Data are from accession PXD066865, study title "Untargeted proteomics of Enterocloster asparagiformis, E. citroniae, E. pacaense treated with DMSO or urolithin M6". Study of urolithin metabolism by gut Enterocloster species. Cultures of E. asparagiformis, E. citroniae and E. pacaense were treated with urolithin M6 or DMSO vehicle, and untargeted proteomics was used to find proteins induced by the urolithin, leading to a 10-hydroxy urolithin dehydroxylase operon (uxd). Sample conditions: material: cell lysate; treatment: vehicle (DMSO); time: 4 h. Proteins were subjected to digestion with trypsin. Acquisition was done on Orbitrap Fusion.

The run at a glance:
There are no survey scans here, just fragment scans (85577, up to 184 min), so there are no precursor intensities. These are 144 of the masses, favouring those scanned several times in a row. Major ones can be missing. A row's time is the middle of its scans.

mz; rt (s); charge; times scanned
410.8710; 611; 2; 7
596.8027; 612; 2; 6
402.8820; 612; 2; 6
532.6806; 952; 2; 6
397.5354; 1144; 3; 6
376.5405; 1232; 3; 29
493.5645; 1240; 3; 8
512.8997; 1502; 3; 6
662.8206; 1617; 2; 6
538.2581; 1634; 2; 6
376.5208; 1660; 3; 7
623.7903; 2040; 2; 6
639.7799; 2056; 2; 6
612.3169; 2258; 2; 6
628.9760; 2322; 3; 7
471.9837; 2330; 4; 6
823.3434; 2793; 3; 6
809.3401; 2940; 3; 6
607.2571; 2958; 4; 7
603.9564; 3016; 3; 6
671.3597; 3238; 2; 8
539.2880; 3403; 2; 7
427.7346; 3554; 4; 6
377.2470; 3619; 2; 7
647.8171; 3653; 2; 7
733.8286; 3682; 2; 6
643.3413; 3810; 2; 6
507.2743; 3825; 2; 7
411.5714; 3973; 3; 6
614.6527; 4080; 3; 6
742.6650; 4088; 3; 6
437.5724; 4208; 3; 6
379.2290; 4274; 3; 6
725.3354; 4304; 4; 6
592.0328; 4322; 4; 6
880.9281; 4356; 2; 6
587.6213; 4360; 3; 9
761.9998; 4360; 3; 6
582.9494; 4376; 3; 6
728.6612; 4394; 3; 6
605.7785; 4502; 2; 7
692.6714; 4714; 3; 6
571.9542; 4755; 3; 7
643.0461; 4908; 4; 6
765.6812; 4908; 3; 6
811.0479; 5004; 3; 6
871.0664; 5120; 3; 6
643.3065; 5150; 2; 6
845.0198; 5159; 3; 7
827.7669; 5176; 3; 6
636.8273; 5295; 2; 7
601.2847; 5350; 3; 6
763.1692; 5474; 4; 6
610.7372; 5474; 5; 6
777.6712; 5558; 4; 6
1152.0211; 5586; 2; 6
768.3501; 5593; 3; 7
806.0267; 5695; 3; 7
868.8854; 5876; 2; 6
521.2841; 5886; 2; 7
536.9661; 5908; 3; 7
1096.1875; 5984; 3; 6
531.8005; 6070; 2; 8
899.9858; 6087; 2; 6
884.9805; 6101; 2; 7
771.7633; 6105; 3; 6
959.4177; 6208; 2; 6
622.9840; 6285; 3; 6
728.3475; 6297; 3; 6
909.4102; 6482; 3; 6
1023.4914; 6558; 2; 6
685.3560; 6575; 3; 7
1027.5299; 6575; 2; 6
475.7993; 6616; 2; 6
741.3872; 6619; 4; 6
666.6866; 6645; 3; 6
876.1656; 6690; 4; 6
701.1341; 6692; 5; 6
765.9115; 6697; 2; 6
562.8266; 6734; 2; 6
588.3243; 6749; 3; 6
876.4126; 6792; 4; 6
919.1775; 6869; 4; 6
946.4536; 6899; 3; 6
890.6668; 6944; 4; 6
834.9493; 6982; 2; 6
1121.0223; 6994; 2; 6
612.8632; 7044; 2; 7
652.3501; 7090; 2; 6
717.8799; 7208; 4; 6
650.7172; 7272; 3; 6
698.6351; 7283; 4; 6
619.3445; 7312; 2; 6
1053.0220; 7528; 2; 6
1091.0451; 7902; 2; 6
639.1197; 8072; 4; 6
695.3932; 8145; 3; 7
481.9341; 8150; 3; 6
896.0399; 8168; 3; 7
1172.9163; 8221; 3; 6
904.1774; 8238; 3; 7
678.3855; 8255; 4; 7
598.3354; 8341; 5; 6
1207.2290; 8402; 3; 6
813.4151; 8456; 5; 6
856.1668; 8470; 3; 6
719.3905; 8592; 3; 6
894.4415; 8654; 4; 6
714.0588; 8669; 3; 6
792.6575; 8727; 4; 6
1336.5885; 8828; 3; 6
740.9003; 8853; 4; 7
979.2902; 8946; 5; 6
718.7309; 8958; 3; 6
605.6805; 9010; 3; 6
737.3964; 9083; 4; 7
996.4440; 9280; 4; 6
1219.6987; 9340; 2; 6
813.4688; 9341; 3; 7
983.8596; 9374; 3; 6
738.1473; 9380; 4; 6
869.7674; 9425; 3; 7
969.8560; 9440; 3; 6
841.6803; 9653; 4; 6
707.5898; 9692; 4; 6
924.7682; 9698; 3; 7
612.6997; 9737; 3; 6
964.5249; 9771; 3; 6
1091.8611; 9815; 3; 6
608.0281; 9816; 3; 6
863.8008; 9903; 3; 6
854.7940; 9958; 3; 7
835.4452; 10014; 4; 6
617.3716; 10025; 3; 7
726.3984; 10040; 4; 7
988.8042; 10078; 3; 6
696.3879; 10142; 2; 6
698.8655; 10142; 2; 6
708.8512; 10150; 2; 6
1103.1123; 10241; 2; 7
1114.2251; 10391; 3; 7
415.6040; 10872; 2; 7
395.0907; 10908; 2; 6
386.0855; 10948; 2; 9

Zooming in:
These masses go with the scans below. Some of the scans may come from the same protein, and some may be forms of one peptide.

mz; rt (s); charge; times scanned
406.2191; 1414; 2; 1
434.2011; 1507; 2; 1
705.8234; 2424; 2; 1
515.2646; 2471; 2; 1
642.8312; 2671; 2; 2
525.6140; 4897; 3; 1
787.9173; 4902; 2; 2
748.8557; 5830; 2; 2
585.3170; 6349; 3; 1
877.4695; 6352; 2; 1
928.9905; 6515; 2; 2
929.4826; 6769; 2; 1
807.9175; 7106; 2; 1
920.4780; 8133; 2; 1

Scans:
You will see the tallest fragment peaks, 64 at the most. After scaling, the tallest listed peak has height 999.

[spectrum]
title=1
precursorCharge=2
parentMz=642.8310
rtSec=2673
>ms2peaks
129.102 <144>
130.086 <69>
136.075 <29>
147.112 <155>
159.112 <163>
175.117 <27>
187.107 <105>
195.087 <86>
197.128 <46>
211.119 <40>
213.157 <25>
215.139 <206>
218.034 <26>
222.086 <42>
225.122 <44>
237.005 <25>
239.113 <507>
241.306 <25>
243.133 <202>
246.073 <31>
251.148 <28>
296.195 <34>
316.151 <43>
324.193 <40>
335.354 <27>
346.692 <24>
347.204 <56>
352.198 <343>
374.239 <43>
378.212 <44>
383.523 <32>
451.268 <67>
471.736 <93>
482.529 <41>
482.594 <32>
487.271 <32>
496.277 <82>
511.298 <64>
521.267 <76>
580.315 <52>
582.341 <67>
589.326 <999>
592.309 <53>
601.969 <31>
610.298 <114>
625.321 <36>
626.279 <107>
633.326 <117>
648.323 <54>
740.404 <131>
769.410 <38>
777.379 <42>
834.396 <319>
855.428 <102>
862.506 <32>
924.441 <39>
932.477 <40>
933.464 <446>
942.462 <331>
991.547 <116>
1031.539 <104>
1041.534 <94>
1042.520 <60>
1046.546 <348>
Fragment ions: {"b2": 239.113, "y9": 933.464, "y10": 1046.546, "b3": 352.198, "y8": 834.396, "b4": 451.268, "y3": 347.204, "y6": 648.323, "y11^2+": 592.309, "y6-NH3^2+": 316.151, "y7": 777.379, "a2": 211.119, "y1": 175.117}
Assignment: THIVGEVSDTAR (prob. 0.99)
Source protein: Methionine aminopeptidase (map, A0AA41FDW3, Enterocloster citroniae)

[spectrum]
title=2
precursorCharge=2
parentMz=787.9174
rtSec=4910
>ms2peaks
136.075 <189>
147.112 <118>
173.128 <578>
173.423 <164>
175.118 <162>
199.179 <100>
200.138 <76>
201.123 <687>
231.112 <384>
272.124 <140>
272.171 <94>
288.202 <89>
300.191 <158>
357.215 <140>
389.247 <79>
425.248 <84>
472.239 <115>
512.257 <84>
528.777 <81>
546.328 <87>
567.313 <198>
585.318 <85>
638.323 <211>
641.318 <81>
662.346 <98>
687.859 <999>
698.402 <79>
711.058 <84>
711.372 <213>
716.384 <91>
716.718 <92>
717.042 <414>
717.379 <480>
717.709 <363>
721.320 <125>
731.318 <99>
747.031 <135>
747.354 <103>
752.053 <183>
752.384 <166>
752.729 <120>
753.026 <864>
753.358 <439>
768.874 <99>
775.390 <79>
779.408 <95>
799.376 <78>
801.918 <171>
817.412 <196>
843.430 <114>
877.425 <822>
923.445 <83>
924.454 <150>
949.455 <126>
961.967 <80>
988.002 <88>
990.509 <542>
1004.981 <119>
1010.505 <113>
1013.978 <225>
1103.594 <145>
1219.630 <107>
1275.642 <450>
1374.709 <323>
Fragment ions: {"y13^2+": 687.859, "y8": 877.425, "b2": 201.123, "a2": 173.128, "y9": 990.509, "y12": 1275.642, "y13": 1374.709, "y12^2+": 638.323, "b6-H2O": 567.313, "b3": 300.191, "y10": 1103.594, "b4": 357.215, "internal-VGD": 272.124, "y1": 147.112, "b5": 472.239, "precursor-NH3^2+": 779.408, "y5": 546.328, "b6": 585.318, "b7": 698.402, "y2-H2O": 200.138}
Assignment: TVVGDLISEDKEAAK (prob. 0.99)
Source protein: ABC transporter, substrate-binding protein, family 5 (CLOSTASPAR_05381, C0D7Y4, [Clostridium] asparagiforme)

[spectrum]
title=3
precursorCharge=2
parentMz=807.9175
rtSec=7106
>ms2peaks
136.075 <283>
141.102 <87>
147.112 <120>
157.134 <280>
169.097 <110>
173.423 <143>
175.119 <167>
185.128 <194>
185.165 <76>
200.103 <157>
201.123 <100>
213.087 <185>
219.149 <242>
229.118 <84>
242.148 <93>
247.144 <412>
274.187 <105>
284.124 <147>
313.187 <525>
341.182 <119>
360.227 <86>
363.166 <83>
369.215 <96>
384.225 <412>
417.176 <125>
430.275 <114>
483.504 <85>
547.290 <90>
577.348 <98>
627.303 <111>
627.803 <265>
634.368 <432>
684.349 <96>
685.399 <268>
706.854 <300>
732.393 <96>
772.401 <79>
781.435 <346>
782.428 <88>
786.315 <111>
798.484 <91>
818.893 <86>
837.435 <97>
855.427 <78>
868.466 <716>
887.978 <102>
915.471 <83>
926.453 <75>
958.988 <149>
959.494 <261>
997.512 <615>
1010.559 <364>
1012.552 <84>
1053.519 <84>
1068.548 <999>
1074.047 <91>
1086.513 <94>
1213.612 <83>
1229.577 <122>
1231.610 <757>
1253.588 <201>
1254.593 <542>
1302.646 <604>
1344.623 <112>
Fragment ions: {"y10": 1068.548, "y11": 1231.610, "y8": 868.466, "y9": 997.512, "y12": 1302.646, "b3": 313.187, "y6": 634.368, "b4": 384.225, "y7": 781.435, "y13-H2O^2+": 706.854, "Imm-Y": 136.075, "a2": 157.134, "b2": 185.128, "y1": 175.119, "internal-QA": 200.103, "y4": 430.275, "y2": 274.187, "y5": 577.348, "internal-IQ": 242.148, "b5": 547.290, "internal-QAY": 363.166, "y11-H2O": 1213.612, "y14^2+": 772.401}
Assignment: AIQAYAESFGFGVVR (prob. 0.99)
Source protein: Methionine aminopeptidase (map, A0AA41FDW3, Enterocloster citroniae)

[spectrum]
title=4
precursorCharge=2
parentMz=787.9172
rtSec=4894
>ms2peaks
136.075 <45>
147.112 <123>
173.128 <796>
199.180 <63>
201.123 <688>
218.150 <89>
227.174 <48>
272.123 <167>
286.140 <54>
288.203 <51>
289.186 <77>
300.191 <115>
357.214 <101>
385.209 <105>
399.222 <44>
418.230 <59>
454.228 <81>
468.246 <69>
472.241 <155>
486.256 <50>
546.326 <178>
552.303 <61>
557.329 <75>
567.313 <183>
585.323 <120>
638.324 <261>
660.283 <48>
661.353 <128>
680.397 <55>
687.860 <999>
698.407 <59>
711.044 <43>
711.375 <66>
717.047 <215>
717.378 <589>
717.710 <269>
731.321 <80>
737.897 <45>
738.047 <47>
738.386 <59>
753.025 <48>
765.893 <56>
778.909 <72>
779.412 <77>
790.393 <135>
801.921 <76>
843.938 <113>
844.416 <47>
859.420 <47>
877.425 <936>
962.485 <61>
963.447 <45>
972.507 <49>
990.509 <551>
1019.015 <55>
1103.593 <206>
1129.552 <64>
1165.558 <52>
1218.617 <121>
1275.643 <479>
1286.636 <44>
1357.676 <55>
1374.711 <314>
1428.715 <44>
The same precursor as scan 2 and at about the same time. Shared peaks include that scan's y5, y8, y9, y10, y12, y12^2+, y13 and y13^2+.
Fragment ions: {"y13^2+": 687.860, "y8": 877.425, "a2": 173.128, "b2": 201.123, "y9": 990.509, "y12": 1275.643, "y13": 1374.711, "y12^2+": 638.324, "y10": 1103.593, "b6-H2O": 567.313, "y5": 546.326, "internal-VGD": 272.123, "b5": 472.241, "y7": 790.393, "y6": 661.353, "y1": 147.112, "y11": 1218.617, "b6": 585.323, "b3": 300.191, "internal-VGDL": 385.209, "b4": 357.214, "y2": 218.150, "b5-H2O": 454.228, "precursor-H2O^2+ isotope": 779.412, "y3": 289.186, "a6": 557.329, "precursor-H2O^2+": 778.909, "internal-LI-CO": 199.180, "y10^2+": 552.303, "y4": 418.230, "b7": 698.407, "b7-H2O": 680.397, "b13": 1357.676, "internal-GDL": 286.140, "y9-H2O": 972.507, "internal-LI": 227.174, "y8-H2O": 859.420, "b12": 1286.636, "b14": 1428.715, "internal-GDLI": 399.222}
Assignment: TVVGDLISEDKEAAK (prob. 0.99)
Source protein: ABC transporter, substrate-binding protein, family 5 (CLOSTASPAR_05381, C0D7Y4, [Clostridium] asparagiforme)

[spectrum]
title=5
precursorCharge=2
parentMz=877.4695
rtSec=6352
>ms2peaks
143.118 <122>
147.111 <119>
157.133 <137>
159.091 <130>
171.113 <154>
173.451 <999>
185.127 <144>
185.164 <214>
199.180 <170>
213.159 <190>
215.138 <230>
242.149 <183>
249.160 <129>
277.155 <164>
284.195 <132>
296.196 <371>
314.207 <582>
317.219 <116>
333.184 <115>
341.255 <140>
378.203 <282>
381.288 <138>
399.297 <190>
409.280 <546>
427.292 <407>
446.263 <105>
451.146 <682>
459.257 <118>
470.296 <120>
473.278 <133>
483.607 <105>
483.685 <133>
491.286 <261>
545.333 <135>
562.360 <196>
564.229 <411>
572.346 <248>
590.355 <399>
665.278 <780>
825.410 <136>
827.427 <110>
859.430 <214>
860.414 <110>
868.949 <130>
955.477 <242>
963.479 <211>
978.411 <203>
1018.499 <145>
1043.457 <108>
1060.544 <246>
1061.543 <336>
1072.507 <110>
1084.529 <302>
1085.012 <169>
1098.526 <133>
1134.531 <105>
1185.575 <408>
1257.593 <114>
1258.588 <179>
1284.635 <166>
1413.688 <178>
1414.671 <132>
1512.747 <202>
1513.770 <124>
Fragment ions: {"y10": 1185.575, "y9": 1084.529, "y8": 955.477, "y13": 1512.747, "y12": 1413.688, "y11": 1284.635, "b3": 341.255, "precursor-NH3^2+": 868.949, "b4": 470.296, "y1": 147.111, "y3": 317.219, "y7": 827.427, "y4": 446.263}
Assignment: KLVEVTEQSFFEGIK (prob. 0.99)
Source protein: Methionine aminopeptidase (map, A0AA41FDW3, Enterocloster citroniae)

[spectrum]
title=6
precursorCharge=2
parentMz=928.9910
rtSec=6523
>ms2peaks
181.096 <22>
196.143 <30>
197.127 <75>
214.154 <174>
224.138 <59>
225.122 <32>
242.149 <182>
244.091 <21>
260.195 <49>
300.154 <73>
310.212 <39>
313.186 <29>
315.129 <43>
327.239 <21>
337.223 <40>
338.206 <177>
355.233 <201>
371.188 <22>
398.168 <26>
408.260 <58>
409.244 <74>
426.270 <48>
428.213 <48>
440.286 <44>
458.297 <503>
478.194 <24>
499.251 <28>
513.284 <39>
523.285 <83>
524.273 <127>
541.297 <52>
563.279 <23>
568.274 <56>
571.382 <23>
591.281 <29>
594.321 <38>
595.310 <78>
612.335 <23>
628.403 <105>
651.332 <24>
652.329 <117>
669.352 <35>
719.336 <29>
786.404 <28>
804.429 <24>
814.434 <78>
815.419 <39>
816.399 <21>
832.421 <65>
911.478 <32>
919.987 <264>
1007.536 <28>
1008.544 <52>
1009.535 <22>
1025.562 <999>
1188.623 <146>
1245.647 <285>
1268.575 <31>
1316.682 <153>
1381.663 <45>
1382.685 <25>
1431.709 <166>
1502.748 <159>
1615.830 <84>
Fragment ions: {"y10": 1025.562, "y4": 458.297, "y12": 1245.647, "precursor-H2O^2+": 919.987, "b3": 355.233, "b2": 242.149, "b3-NH3": 338.206, "a2": 214.154, "y14": 1431.709, "y15": 1502.748, "y13": 1316.682, "y11": 1188.623, "b5-NH3": 524.273, "b7-NH3": 652.329, "y6": 628.403, "y16": 1615.830, "b5-H2O": 523.285, "b6-NH3": 595.310, "b4-NH3": 409.244, "internal-LAD": 300.154, "b8": 832.421, "b2-H2O": 224.138, "b4-H2O": 408.260, "internal-PNGEGL": 568.274, "b5": 541.297, "y2": 260.195, "b4": 426.270, "b14-H2O": 1381.663, "y4-H2O": 440.286, "internal-ADAG": 315.129, "b3-H2O": 337.223, "y10^2+": 513.284, "b6-H2O": 594.321, "b7": 669.352, "b2-NH3": 225.122, "internal-PNGE": 398.168, "a8": 804.429, "y5": 571.382, "b6": 612.335, "internal-DAG": 244.091, "a3": 327.239}
Assignment: QLLADAGYPNGEGLPTLK (prob. 0.99)
Source protein: ABC transporter, substrate-binding protein, family 5 (CLOSTASPAR_05381, C0D7Y4, [Clostridium] asparagiforme)

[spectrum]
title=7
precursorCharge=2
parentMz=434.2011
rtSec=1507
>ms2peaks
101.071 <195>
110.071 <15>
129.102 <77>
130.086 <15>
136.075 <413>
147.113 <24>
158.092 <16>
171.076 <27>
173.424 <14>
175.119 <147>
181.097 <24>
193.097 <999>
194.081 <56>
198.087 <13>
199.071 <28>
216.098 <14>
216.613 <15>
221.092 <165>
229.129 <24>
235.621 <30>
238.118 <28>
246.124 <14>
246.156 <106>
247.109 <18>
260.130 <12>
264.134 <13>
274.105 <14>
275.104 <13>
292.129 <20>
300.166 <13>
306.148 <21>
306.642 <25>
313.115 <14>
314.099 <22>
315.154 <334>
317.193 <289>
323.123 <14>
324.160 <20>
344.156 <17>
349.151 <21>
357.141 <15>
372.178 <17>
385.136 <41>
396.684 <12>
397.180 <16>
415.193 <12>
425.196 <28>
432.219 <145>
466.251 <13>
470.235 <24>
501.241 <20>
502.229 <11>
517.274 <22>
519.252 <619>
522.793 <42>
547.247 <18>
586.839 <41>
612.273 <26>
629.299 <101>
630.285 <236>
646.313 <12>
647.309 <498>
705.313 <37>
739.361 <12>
Fragment ions: {"a2": 193.097, "y5": 519.252, "y6": 647.309, "Imm-Y": 136.075, "y6-H2O^2+": 315.154, "y3": 317.193, "y6-NH3": 630.285, "Imm-Q": 101.071, "b2": 221.092, "y1": 175.119, "y4": 432.219, "y2": 246.156, "y6-H2O": 629.299, "precursor-H2O^2+": 425.196, "y2-NH3": 229.129, "b3": 349.151, "internal-YQ": 292.129, "y5-H2O": 501.241, "y6^2+": 324.160, "y1-NH3": 158.092, "y7-NH3^2+": 397.180, "y4^2+": 216.613, "internal-SDA": 274.105, "internal-QS": 216.098, "internal-YQ-CO": 264.134, "y3-NH3": 300.166, "internal-QS-H2O": 198.087, "y4-NH3": 415.193, "y7-H2O^2+": 396.684, "y5^2+": 260.130, "y5-NH3": 502.229}
Assignment: GYQSDAAR (prob. 0.99)
Source protein: Methionine aminopeptidase (map, A0AA41FDW3, Enterocloster citroniae)

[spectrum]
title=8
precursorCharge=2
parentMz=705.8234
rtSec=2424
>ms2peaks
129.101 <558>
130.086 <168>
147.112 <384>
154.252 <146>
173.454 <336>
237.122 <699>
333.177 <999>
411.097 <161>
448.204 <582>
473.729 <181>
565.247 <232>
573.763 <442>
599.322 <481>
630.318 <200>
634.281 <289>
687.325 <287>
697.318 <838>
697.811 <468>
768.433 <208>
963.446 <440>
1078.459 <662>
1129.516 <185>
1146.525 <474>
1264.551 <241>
Fragment ions: {"y3": 333.177, "precursor-NH3^2+": 697.318, "a2": 237.122, "b8": 1078.459, "y4": 448.204, "y1-H2O": 129.101, "y9": 1146.525, "y9^2+": 573.763, "b7": 963.446, "y1": 147.112, "y5": 634.281, "b10": 1264.551, "y9-NH3^2+": 565.247, "y9-NH3": 1129.516, "y1-NH3": 130.086}
Assignment: TYNQNRWN(deam)GEK (prob. 0.95)
Source protein: ABC transporter, substrate-binding protein, family 5 (CLOSTASPAR_05381, C0D7Y4, [Clostridium] asparagiforme)

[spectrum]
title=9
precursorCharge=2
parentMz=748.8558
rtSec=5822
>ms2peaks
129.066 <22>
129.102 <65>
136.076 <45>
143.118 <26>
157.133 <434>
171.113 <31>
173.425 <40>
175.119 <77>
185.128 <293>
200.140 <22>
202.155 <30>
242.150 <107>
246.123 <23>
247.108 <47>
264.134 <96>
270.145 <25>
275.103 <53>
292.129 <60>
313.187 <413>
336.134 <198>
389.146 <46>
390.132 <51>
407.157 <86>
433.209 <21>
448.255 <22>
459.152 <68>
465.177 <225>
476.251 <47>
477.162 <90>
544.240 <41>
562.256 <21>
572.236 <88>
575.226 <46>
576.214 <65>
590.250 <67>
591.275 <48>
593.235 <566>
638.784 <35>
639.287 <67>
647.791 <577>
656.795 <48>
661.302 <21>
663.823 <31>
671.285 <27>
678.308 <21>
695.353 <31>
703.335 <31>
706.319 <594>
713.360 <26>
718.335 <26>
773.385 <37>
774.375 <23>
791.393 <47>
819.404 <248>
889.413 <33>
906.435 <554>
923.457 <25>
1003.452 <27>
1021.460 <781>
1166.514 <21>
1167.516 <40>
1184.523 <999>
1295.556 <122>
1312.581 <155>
Fragment ions: {"y9": 1184.523, "y8": 1021.460, "y5": 706.319, "y10-H2O^2+": 647.791, "y4": 593.235, "y7": 906.435, "a2": 157.133, "b3": 313.187, "b2": 185.128, "y6": 819.404, "y3": 465.177, "y2": 336.134, "y10": 1312.581, "y10-NH3": 1295.556, "internal-LQ": 242.150, "internal-QY-CO": 264.134, "internal-QYD": 407.157, "y1": 175.119, "internal-QY": 292.129, "y10^2+": 656.795, "b5": 591.275, "b4": 476.251, "b7": 791.393, "y4-H2O": 575.226, "Imm-Y": 136.076, "b7-H2O": 773.385, "y7-NH3": 889.413, "y8-H2O": 1003.452, "a4": 448.255, "b6": 678.308, "y9-H2O": 1166.514}
Assignment: ALQYDSLIQEC[+58.0055]R (prob. 0.90)
Source protein: ABC transporter, substrate-binding protein, family 5 (CLOSTASPAR_05381, C0D7Y4, [Clostridium] asparagiforme)

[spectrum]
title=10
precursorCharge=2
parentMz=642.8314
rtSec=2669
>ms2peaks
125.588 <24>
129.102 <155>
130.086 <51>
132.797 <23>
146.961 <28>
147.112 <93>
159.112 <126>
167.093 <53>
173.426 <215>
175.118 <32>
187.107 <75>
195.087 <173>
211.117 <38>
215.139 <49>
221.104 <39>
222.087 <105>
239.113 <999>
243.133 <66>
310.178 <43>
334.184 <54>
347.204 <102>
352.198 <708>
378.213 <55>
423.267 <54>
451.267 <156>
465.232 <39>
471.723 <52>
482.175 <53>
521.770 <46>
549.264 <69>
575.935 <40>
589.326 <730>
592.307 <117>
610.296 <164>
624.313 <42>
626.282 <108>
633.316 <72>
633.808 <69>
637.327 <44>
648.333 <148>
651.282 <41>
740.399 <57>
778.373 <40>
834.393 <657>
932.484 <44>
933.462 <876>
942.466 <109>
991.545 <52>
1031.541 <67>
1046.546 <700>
Same precursor as scan 1 and at about the same time. Shared peaks include that scan's b4, y1, y3, y6, y8, y9, y10 and y11^2+.
Fragment ions: {"b2": 239.113, "y9": 933.462, "b3": 352.198, "y10": 1046.546, "y8": 834.393, "b4": 451.267, "y6": 648.333, "internal-VS-CO": 159.112, "y11^2+": 592.307, "y3": 347.204, "internal-VS": 187.107, "y5": 549.264, "b3-H2O": 334.184, "b6": 637.327, "b2-H2O": 221.104, "a2": 211.117, "y1": 175.118}
Assignment: THIVGEVSDTAR (prob. 0.99)
Source protein: Methionine aminopeptidase (map, A0AA41FDW3, Enterocloster citroniae)

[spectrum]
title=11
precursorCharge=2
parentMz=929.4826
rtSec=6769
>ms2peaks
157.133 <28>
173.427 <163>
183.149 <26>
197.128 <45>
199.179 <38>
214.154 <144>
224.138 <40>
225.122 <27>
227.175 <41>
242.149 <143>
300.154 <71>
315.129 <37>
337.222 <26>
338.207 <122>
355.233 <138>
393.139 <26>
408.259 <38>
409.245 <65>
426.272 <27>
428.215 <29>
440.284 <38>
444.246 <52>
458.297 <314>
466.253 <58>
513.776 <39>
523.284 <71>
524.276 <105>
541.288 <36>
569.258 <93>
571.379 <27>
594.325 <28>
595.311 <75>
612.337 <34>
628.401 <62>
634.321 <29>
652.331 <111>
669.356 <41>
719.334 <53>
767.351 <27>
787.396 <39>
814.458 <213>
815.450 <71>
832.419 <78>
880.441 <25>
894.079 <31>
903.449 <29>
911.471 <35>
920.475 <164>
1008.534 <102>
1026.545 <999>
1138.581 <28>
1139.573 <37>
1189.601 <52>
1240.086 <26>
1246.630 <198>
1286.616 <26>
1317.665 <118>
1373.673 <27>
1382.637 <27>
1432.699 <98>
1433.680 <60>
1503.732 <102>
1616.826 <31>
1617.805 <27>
Against scan 6, the neutral mass is about 0.98 Da heavier. Shared peaks include that scan's b3, b4, b6, b7, b8, y4, y5 and y6. Moved by the same mass, divided by the ion's charge: that scan's y10 to 1026.545, y10^2+ to 513.776, y11 to 1189.601, y12 to 1246.630, y13 to 1317.665.
Fragment ions: {"y10": 1026.545, "y4": 458.297, "y8": 814.458, "y12": 1246.630, "precursor-H2O^2+": 920.475, "a2": 214.154, "b2": 242.149, "b3": 355.233, "b3-NH3": 338.207, "y13": 1317.665, "b7-NH3": 652.331, "b5-NH3": 524.276, "y10-H2O": 1008.534, "y15": 1503.732, "y14": 1432.699, "internal-PN(deam)GEGL": 569.258, "b8": 832.419, "y11^2+": 595.311, "internal-LAD": 300.154, "b5-H2O": 523.284, "b4-NH3": 409.245, "y6": 628.401, "y11": 1189.601, "internal-LL": 227.175, "b7": 669.356, "b2-H2O": 224.138, "y10^2+": 513.776, "internal-LL-CO": 199.179, "y4-H2O": 440.284, "b4-H2O": 408.259, "internal-ADAG": 315.129, "b9-H2O": 911.471, "b6": 612.337, "y16": 1616.826, "b6-H2O": 594.325, "b2-NH3": 225.122, "b4": 426.272, "y5": 571.379, "b3-H2O": 337.222}
Assignment: QLLADAGYPN(deam)GEGLPTLK (prob. 0.95)
Source protein: ABC transporter, substrate-binding protein, family 5 (CLOSTASPAR_05381, C0D7Y4, [Clostridium] asparagiforme)

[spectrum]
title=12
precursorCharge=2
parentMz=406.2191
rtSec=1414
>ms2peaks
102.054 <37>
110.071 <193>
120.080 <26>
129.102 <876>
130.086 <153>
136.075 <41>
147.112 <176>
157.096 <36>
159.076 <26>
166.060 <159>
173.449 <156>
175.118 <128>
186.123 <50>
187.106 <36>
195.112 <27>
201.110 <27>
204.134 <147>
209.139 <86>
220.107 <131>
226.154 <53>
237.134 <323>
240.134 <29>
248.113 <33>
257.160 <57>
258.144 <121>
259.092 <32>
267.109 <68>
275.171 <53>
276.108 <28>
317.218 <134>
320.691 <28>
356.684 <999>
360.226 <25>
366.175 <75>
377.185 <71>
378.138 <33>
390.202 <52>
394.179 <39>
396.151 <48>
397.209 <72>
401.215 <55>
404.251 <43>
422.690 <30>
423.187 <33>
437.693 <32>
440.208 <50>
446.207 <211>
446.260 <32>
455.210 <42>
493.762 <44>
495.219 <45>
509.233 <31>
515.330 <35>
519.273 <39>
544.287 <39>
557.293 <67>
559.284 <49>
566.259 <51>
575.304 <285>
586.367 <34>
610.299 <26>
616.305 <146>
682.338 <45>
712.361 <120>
Fragment ions: {"y6^2+": 356.684, "y1-H2O": 129.102, "b2": 237.134, "y5": 575.304, "Imm-H": 110.071, "y1": 147.112, "y1-NH3": 130.086, "y2": 204.134, "y3": 317.218, "y6": 712.361, "a2": 209.139, "b3": 366.175, "precursor-H2O^2+": 397.209, "internal-HE": 267.109, "y5-H2O": 557.293, "y2-H2O": 186.123, "internal-HEE": 396.151, "b4": 495.219, "Imm-E": 102.054, "y2-NH3": 187.106, "b4^2+": 248.113, "internal-HEE-H2O": 378.138, "y4": 446.260, "internal-EE": 259.092, "internal-HEEL": 509.233}
Assignment: VHEELGK (prob. 0.99)
Source protein: Methionine aminopeptidase (map, A0AA41FDW3, Enterocloster citroniae)

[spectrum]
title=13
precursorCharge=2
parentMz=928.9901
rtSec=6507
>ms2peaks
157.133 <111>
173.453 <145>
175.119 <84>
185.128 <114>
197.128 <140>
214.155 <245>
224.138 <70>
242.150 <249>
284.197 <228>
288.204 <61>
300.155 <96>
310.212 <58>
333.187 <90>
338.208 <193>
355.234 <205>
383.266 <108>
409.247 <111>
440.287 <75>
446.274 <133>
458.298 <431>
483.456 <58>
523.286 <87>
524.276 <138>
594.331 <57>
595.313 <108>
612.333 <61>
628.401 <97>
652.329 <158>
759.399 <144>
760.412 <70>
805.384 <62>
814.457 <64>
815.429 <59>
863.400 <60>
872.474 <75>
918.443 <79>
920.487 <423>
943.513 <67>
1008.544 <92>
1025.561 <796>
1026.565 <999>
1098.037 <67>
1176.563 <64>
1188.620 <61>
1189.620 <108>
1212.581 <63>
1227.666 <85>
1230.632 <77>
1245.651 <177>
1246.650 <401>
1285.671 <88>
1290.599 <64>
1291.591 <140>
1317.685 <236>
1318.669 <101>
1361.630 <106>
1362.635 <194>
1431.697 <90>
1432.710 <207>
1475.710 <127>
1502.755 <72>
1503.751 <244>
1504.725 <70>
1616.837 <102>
Same precursor as scan 6 and at about the same time. Recurring here: scan 6's b6, y4, y6, y10, y11, y12, y14 and y15.
Fragment ions: {"y10 isotope": 1026.565, "y10": 1025.561, "y4": 458.298, "precursor-NH3^2+": 920.487, "b2": 242.150, "a2": 214.155, "b3": 355.234, "b3-NH3": 338.208, "y12": 1245.651, "b7-NH3": 652.329, "b5-NH3": 524.276, "internal-LA": 185.128, "b4-NH3": 409.247, "internal-LA-CO": 157.133, "b6-NH3": 595.313, "y6": 628.401, "internal-LAD": 300.155, "y10-NH3": 1008.544, "y14": 1431.697, "b5-H2O": 523.286, "y4-H2O": 440.287, "y15": 1502.755, "b2-H2O": 224.138, "y8": 814.457, "y11": 1188.620, "b6": 612.333, "b6-H2O": 594.331}
Assignment: QLLADAGYPNGEGLPTLK (prob. 0.99)
Source protein: ABC transporter, substrate-binding protein, family 5 (CLOSTASPAR_05381, C0D7Y4, [Clostridium] asparagiforme)

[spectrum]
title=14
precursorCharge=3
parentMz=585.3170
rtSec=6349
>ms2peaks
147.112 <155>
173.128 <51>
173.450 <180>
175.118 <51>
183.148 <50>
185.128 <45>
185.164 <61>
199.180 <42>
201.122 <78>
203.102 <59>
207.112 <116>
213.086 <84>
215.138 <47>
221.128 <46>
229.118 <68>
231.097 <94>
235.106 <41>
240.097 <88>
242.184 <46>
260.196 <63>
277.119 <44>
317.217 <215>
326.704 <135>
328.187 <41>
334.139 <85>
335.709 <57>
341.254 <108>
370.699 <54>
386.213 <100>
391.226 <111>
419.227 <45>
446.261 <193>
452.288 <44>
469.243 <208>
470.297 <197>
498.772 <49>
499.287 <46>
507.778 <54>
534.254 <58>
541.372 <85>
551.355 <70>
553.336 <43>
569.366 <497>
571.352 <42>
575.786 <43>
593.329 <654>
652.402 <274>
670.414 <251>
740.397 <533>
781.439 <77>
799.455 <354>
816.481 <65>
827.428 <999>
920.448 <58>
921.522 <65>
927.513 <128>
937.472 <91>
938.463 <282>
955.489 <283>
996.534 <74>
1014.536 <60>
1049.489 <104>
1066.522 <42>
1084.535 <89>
Same neutral mass as scan 5, at another charge and at about the same time. Shared peaks include scan 5's b3, b4, y1, y3, y4, y7, y8 and y9.
Fragment ions: {"y7": 827.428, "y5": 593.329, "y6": 740.397, "b5": 569.366, "b7": 799.455, "y8": 955.489, "y8-NH3": 938.463, "b6-H2O": 652.402, "b6": 670.414, "y3": 317.217, "y8-H2O^2+": 469.243, "b4": 470.297, "y4": 446.261, "y1": 147.112, "b6-H2O^2+": 326.704, "b8": 927.513, "internal-SF-CO": 207.112, "b7-H2O^2+": 391.226, "b3": 341.254, "internal-TE": 231.097, "y8-H2O": 937.472, "y9": 1084.535, "a5": 541.372, "internal-FEG": 334.139, "internal-TE-H2O": 213.086, "internal-VT": 201.122, "b7-H2O": 781.439, "b9-H2O": 996.534, "b5-H2O": 551.355, "internal-VE": 229.118, "y2": 260.196, "b9": 1014.536, "internal-TE-CO": 203.102, "y9-NH3^2+": 534.254, "b6^2+": 335.709, "y6^2+": 370.699, "b9^2+": 507.778, "internal-VT-CO": 173.128, "b9-H2O^2+": 498.772, "b2": 242.184, "b4-H2O": 452.288, "internal-FE": 277.119, "y9-H2O": 1066.522, "internal-VEV": 328.187, "internal-SF": 235.106}
Assignment: KLVEVTEQSFFEGIK (prob. 0.99)
Source protein: Methionine aminopeptidase (map, A0AA41FDW3, Enterocloster citroniae)

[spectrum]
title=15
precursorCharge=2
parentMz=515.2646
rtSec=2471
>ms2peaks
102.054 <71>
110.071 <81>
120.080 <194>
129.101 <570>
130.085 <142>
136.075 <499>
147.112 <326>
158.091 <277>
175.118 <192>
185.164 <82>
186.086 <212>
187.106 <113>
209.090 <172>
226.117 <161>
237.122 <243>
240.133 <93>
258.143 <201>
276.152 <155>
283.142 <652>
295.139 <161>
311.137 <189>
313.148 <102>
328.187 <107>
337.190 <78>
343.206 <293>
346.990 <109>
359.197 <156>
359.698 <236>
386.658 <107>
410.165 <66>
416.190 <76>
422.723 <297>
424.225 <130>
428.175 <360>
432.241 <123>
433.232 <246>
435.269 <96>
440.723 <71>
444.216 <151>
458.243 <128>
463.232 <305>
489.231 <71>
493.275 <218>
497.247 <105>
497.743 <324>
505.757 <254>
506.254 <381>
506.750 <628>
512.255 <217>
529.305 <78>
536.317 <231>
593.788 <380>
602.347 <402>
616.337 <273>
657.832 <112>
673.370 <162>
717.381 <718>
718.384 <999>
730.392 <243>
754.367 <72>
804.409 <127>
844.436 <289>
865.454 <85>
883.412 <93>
Fragment ions: {"precursor-NH3^2+": 506.750, "precursor-H2O^2+": 506.254, "y7^2+": 422.723, "y7": 844.436, "a2": 158.091, "y6": 730.392, "y4": 536.317, "b2": 186.086, "Imm-F": 120.080, "y1": 175.118, "y5": 673.370, "y8^2+": 458.243, "y5-H2O^2+": 328.187, "y3": 435.269, "Imm-H": 110.071, "y5^2+": 337.190}
Assignment: NANGHTLFR (prob. 0.99)
Source protein: ABC transporter, substrate-binding protein, family 5 (CLOSTASPAR_05381, C0D7Y4, [Clostridium] asparagiforme)

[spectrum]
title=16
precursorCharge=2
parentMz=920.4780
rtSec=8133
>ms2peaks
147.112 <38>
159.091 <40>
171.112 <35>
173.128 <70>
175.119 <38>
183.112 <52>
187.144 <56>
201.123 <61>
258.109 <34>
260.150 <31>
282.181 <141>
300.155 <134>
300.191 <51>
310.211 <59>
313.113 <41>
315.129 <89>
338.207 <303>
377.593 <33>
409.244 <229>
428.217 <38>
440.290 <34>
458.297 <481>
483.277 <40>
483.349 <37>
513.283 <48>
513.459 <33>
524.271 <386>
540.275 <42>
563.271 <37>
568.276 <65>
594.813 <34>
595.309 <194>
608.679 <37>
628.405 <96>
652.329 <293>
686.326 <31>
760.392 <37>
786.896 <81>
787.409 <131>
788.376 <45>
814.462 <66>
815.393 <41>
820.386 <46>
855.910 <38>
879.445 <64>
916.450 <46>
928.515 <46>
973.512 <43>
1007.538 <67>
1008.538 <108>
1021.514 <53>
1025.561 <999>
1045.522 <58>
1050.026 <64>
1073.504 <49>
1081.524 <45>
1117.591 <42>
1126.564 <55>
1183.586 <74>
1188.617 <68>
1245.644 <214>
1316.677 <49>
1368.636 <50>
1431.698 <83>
Relative to scan 13, the neutral mass is about 17.02 Da lighter. Shared peaks include that scan's y4, y6, y8, y10, y11, y12 and y14. Moved by the same mass: scan 13's b3 to 338.207, b6 to 595.309.
Fragment ions: {"y10": 1025.561, "y4": 458.297, "b5": 524.271, "b3": 338.207, "b7": 652.329, "b4": 409.244, "y12": 1245.644, "b6": 595.309, "internal-LAD": 300.155, "y10-NH3": 1008.538, "y6": 628.405, "internal-ADAG": 315.129, "y14": 1431.698, "y11": 1188.617, "y8": 814.462, "internal-PNGEGL": 568.276, "a3": 310.211, "y13": 1316.677, "y10^2+": 513.283, "y9": 928.515, "b8": 815.393, "y1": 147.112, "internal-GL": 171.112, "internal-ADA": 258.109, "y11^2+": 594.813, "y4-H2O": 440.290}
Assignment: (pyro)-QLLADAGYPNGEGLPTLK (prob. 0.99)
Source protein: ABC transporter, substrate-binding protein, family 5 (CLOSTASPAR_05381, C0D7Y4, [Clostridium] asparagiforme)

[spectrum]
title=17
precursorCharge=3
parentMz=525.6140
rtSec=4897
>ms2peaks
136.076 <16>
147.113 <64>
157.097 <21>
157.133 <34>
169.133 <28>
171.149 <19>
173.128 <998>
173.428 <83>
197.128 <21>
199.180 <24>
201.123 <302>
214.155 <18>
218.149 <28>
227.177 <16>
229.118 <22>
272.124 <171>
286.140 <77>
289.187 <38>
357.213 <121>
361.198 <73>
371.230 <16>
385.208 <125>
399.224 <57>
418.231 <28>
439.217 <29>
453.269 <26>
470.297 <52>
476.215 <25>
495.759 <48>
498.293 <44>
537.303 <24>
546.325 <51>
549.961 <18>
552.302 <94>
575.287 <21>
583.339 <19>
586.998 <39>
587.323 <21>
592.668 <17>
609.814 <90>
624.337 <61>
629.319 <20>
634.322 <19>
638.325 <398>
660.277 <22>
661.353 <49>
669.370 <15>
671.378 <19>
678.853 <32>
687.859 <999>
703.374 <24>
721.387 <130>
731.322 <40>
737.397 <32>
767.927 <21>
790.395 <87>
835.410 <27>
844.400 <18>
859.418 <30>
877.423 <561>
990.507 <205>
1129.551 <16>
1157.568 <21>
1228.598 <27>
The same neutral mass as scan 2, in a different charge state and at about the same time. Shared peaks include scan 2's b2, b4, y1, y5, y8, y9, y12^2+ and y13^2+.
Fragment ions: {"y13^2+": 687.859, "a2": 173.128, "y8": 877.423, "y12^2+": 638.325, "b2": 201.123, "y9": 990.507, "internal-VGD": 272.124, "internal-VGDL": 385.208, "b4": 357.213, "y10^2+": 552.302, "y11^2+": 609.814, "y7": 790.395, "internal-GDL": 286.140, "y1": 147.113, "internal-GDLI": 399.224, "y5": 546.325, "y6": 661.353, "y9^2+": 495.759, "y3": 289.187, "y14^2+": 737.397, "y13-H2O^2+": 678.853, "y8-H2O": 859.418, "y8^2+": 439.217, "y2": 218.149, "y4": 418.231, "internal-LI-CO": 199.180, "internal-DL": 229.118, "internal-VG": 157.097, "y12-H2O^2+": 629.319, "internal-LI": 227.177}
Assignment: TVVGDLISEDKEAAK (prob. 0.99)
Source protein: ABC transporter, substrate-binding protein, family 5 (CLOSTASPAR_05381, C0D7Y4, [Clostridium] asparagiforme)

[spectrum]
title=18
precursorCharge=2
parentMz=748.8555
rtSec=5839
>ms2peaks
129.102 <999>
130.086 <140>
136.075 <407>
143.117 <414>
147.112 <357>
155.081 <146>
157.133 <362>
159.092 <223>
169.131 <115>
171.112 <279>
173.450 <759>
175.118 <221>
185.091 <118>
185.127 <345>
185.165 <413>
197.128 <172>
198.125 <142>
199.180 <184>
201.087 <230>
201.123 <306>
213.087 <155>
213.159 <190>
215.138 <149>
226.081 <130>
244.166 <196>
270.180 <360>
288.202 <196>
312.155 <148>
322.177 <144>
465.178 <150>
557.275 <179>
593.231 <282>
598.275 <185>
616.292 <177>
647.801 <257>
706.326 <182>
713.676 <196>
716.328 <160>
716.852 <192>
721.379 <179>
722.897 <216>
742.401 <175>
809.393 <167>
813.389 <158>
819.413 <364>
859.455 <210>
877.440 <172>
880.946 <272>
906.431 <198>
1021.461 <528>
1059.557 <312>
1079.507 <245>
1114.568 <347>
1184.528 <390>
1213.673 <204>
Same precursor as scan 9 and at about the same time. Recurring here: scan 9's y1, y3, y4, y5, y6, y7, y8 and y9.
Fragment ions: {"y8": 1021.461, "Imm-Y": 136.075, "y9": 1184.528, "y6": 819.413, "a2": 157.133, "b2": 185.127, "y4": 593.231, "y10-H2O^2+": 647.801, "y1": 175.118, "y7": 906.431, "y5": 706.326, "y3": 465.178}
Assignment: ALQYDSLIQEC[+58.0055]R (prob. 0.90)
Source protein: ABC transporter, substrate-binding protein, family 5 (CLOSTASPAR_05381, C0D7Y4, [Clostridium] asparagiforme)

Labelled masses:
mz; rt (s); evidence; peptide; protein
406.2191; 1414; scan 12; VHEELGK; map
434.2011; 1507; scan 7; GYQSDAAR; map
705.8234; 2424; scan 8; TYNQNRWN(deam)GEK; ABC transporter, substrate-binding protein, family 5 (C0D7Y4)
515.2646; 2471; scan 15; NANGHTLFR; ABC transporter, substrate-binding protein, family 5 (C0D7Y4)
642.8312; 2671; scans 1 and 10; THIVGEVSDTAR; map
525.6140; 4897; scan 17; TVVGDLISEDKEAAK; ABC transporter, substrate-binding protein, family 5 (C0D7Y4)
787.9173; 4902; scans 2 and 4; TVVGDLISEDKEAAK; ABC transporter, substrate-binding protein, family 5 (C0D7Y4)
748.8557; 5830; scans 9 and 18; ALQYDSLIQEC[+58.0055]R; ABC transporter, substrate-binding protein, family 5 (C0D7Y4)
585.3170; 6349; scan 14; KLVEVTEQSFFEGIK; map
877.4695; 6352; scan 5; KLVEVTEQSFFEGIK; map
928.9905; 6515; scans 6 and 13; QLLADAGYPNGEGLPTLK; ABC transporter, substrate-binding protein, family 5 (C0D7Y4)
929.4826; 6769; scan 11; QLLADAGYPN(deam)GEGLPTLK; ABC transporter, substrate-binding protein, family 5 (C0D7Y4)
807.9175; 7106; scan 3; AIQAYAESFGFGVVR; map
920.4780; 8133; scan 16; (pyro)-QLLADAGYPNGEGLPTLK; ABC transporter, substrate-binding protein, family 5 (C0D7Y4)

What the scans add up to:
- Scans 1, 3, 5, 7, 10, 12 and 14: 5 peptides of Methionine aminopeptidase (map, A0AA41FDW3, Enterocloster citroniae). These scans cover residues 23-29, 102-136 and 150-164 of its 248 residues.
- Scans 2, 4, 6, 8, 9, 11, 13, 15, 16, 17 and 18: 5 peptides of ABC transporter, substrate-binding protein, family 5 (CLOSTASPAR_05381, C0D7Y4, [Clostridium] asparagiforme). These scans cover residues 365-397, 470-492 and 539-547 of its 552 residues.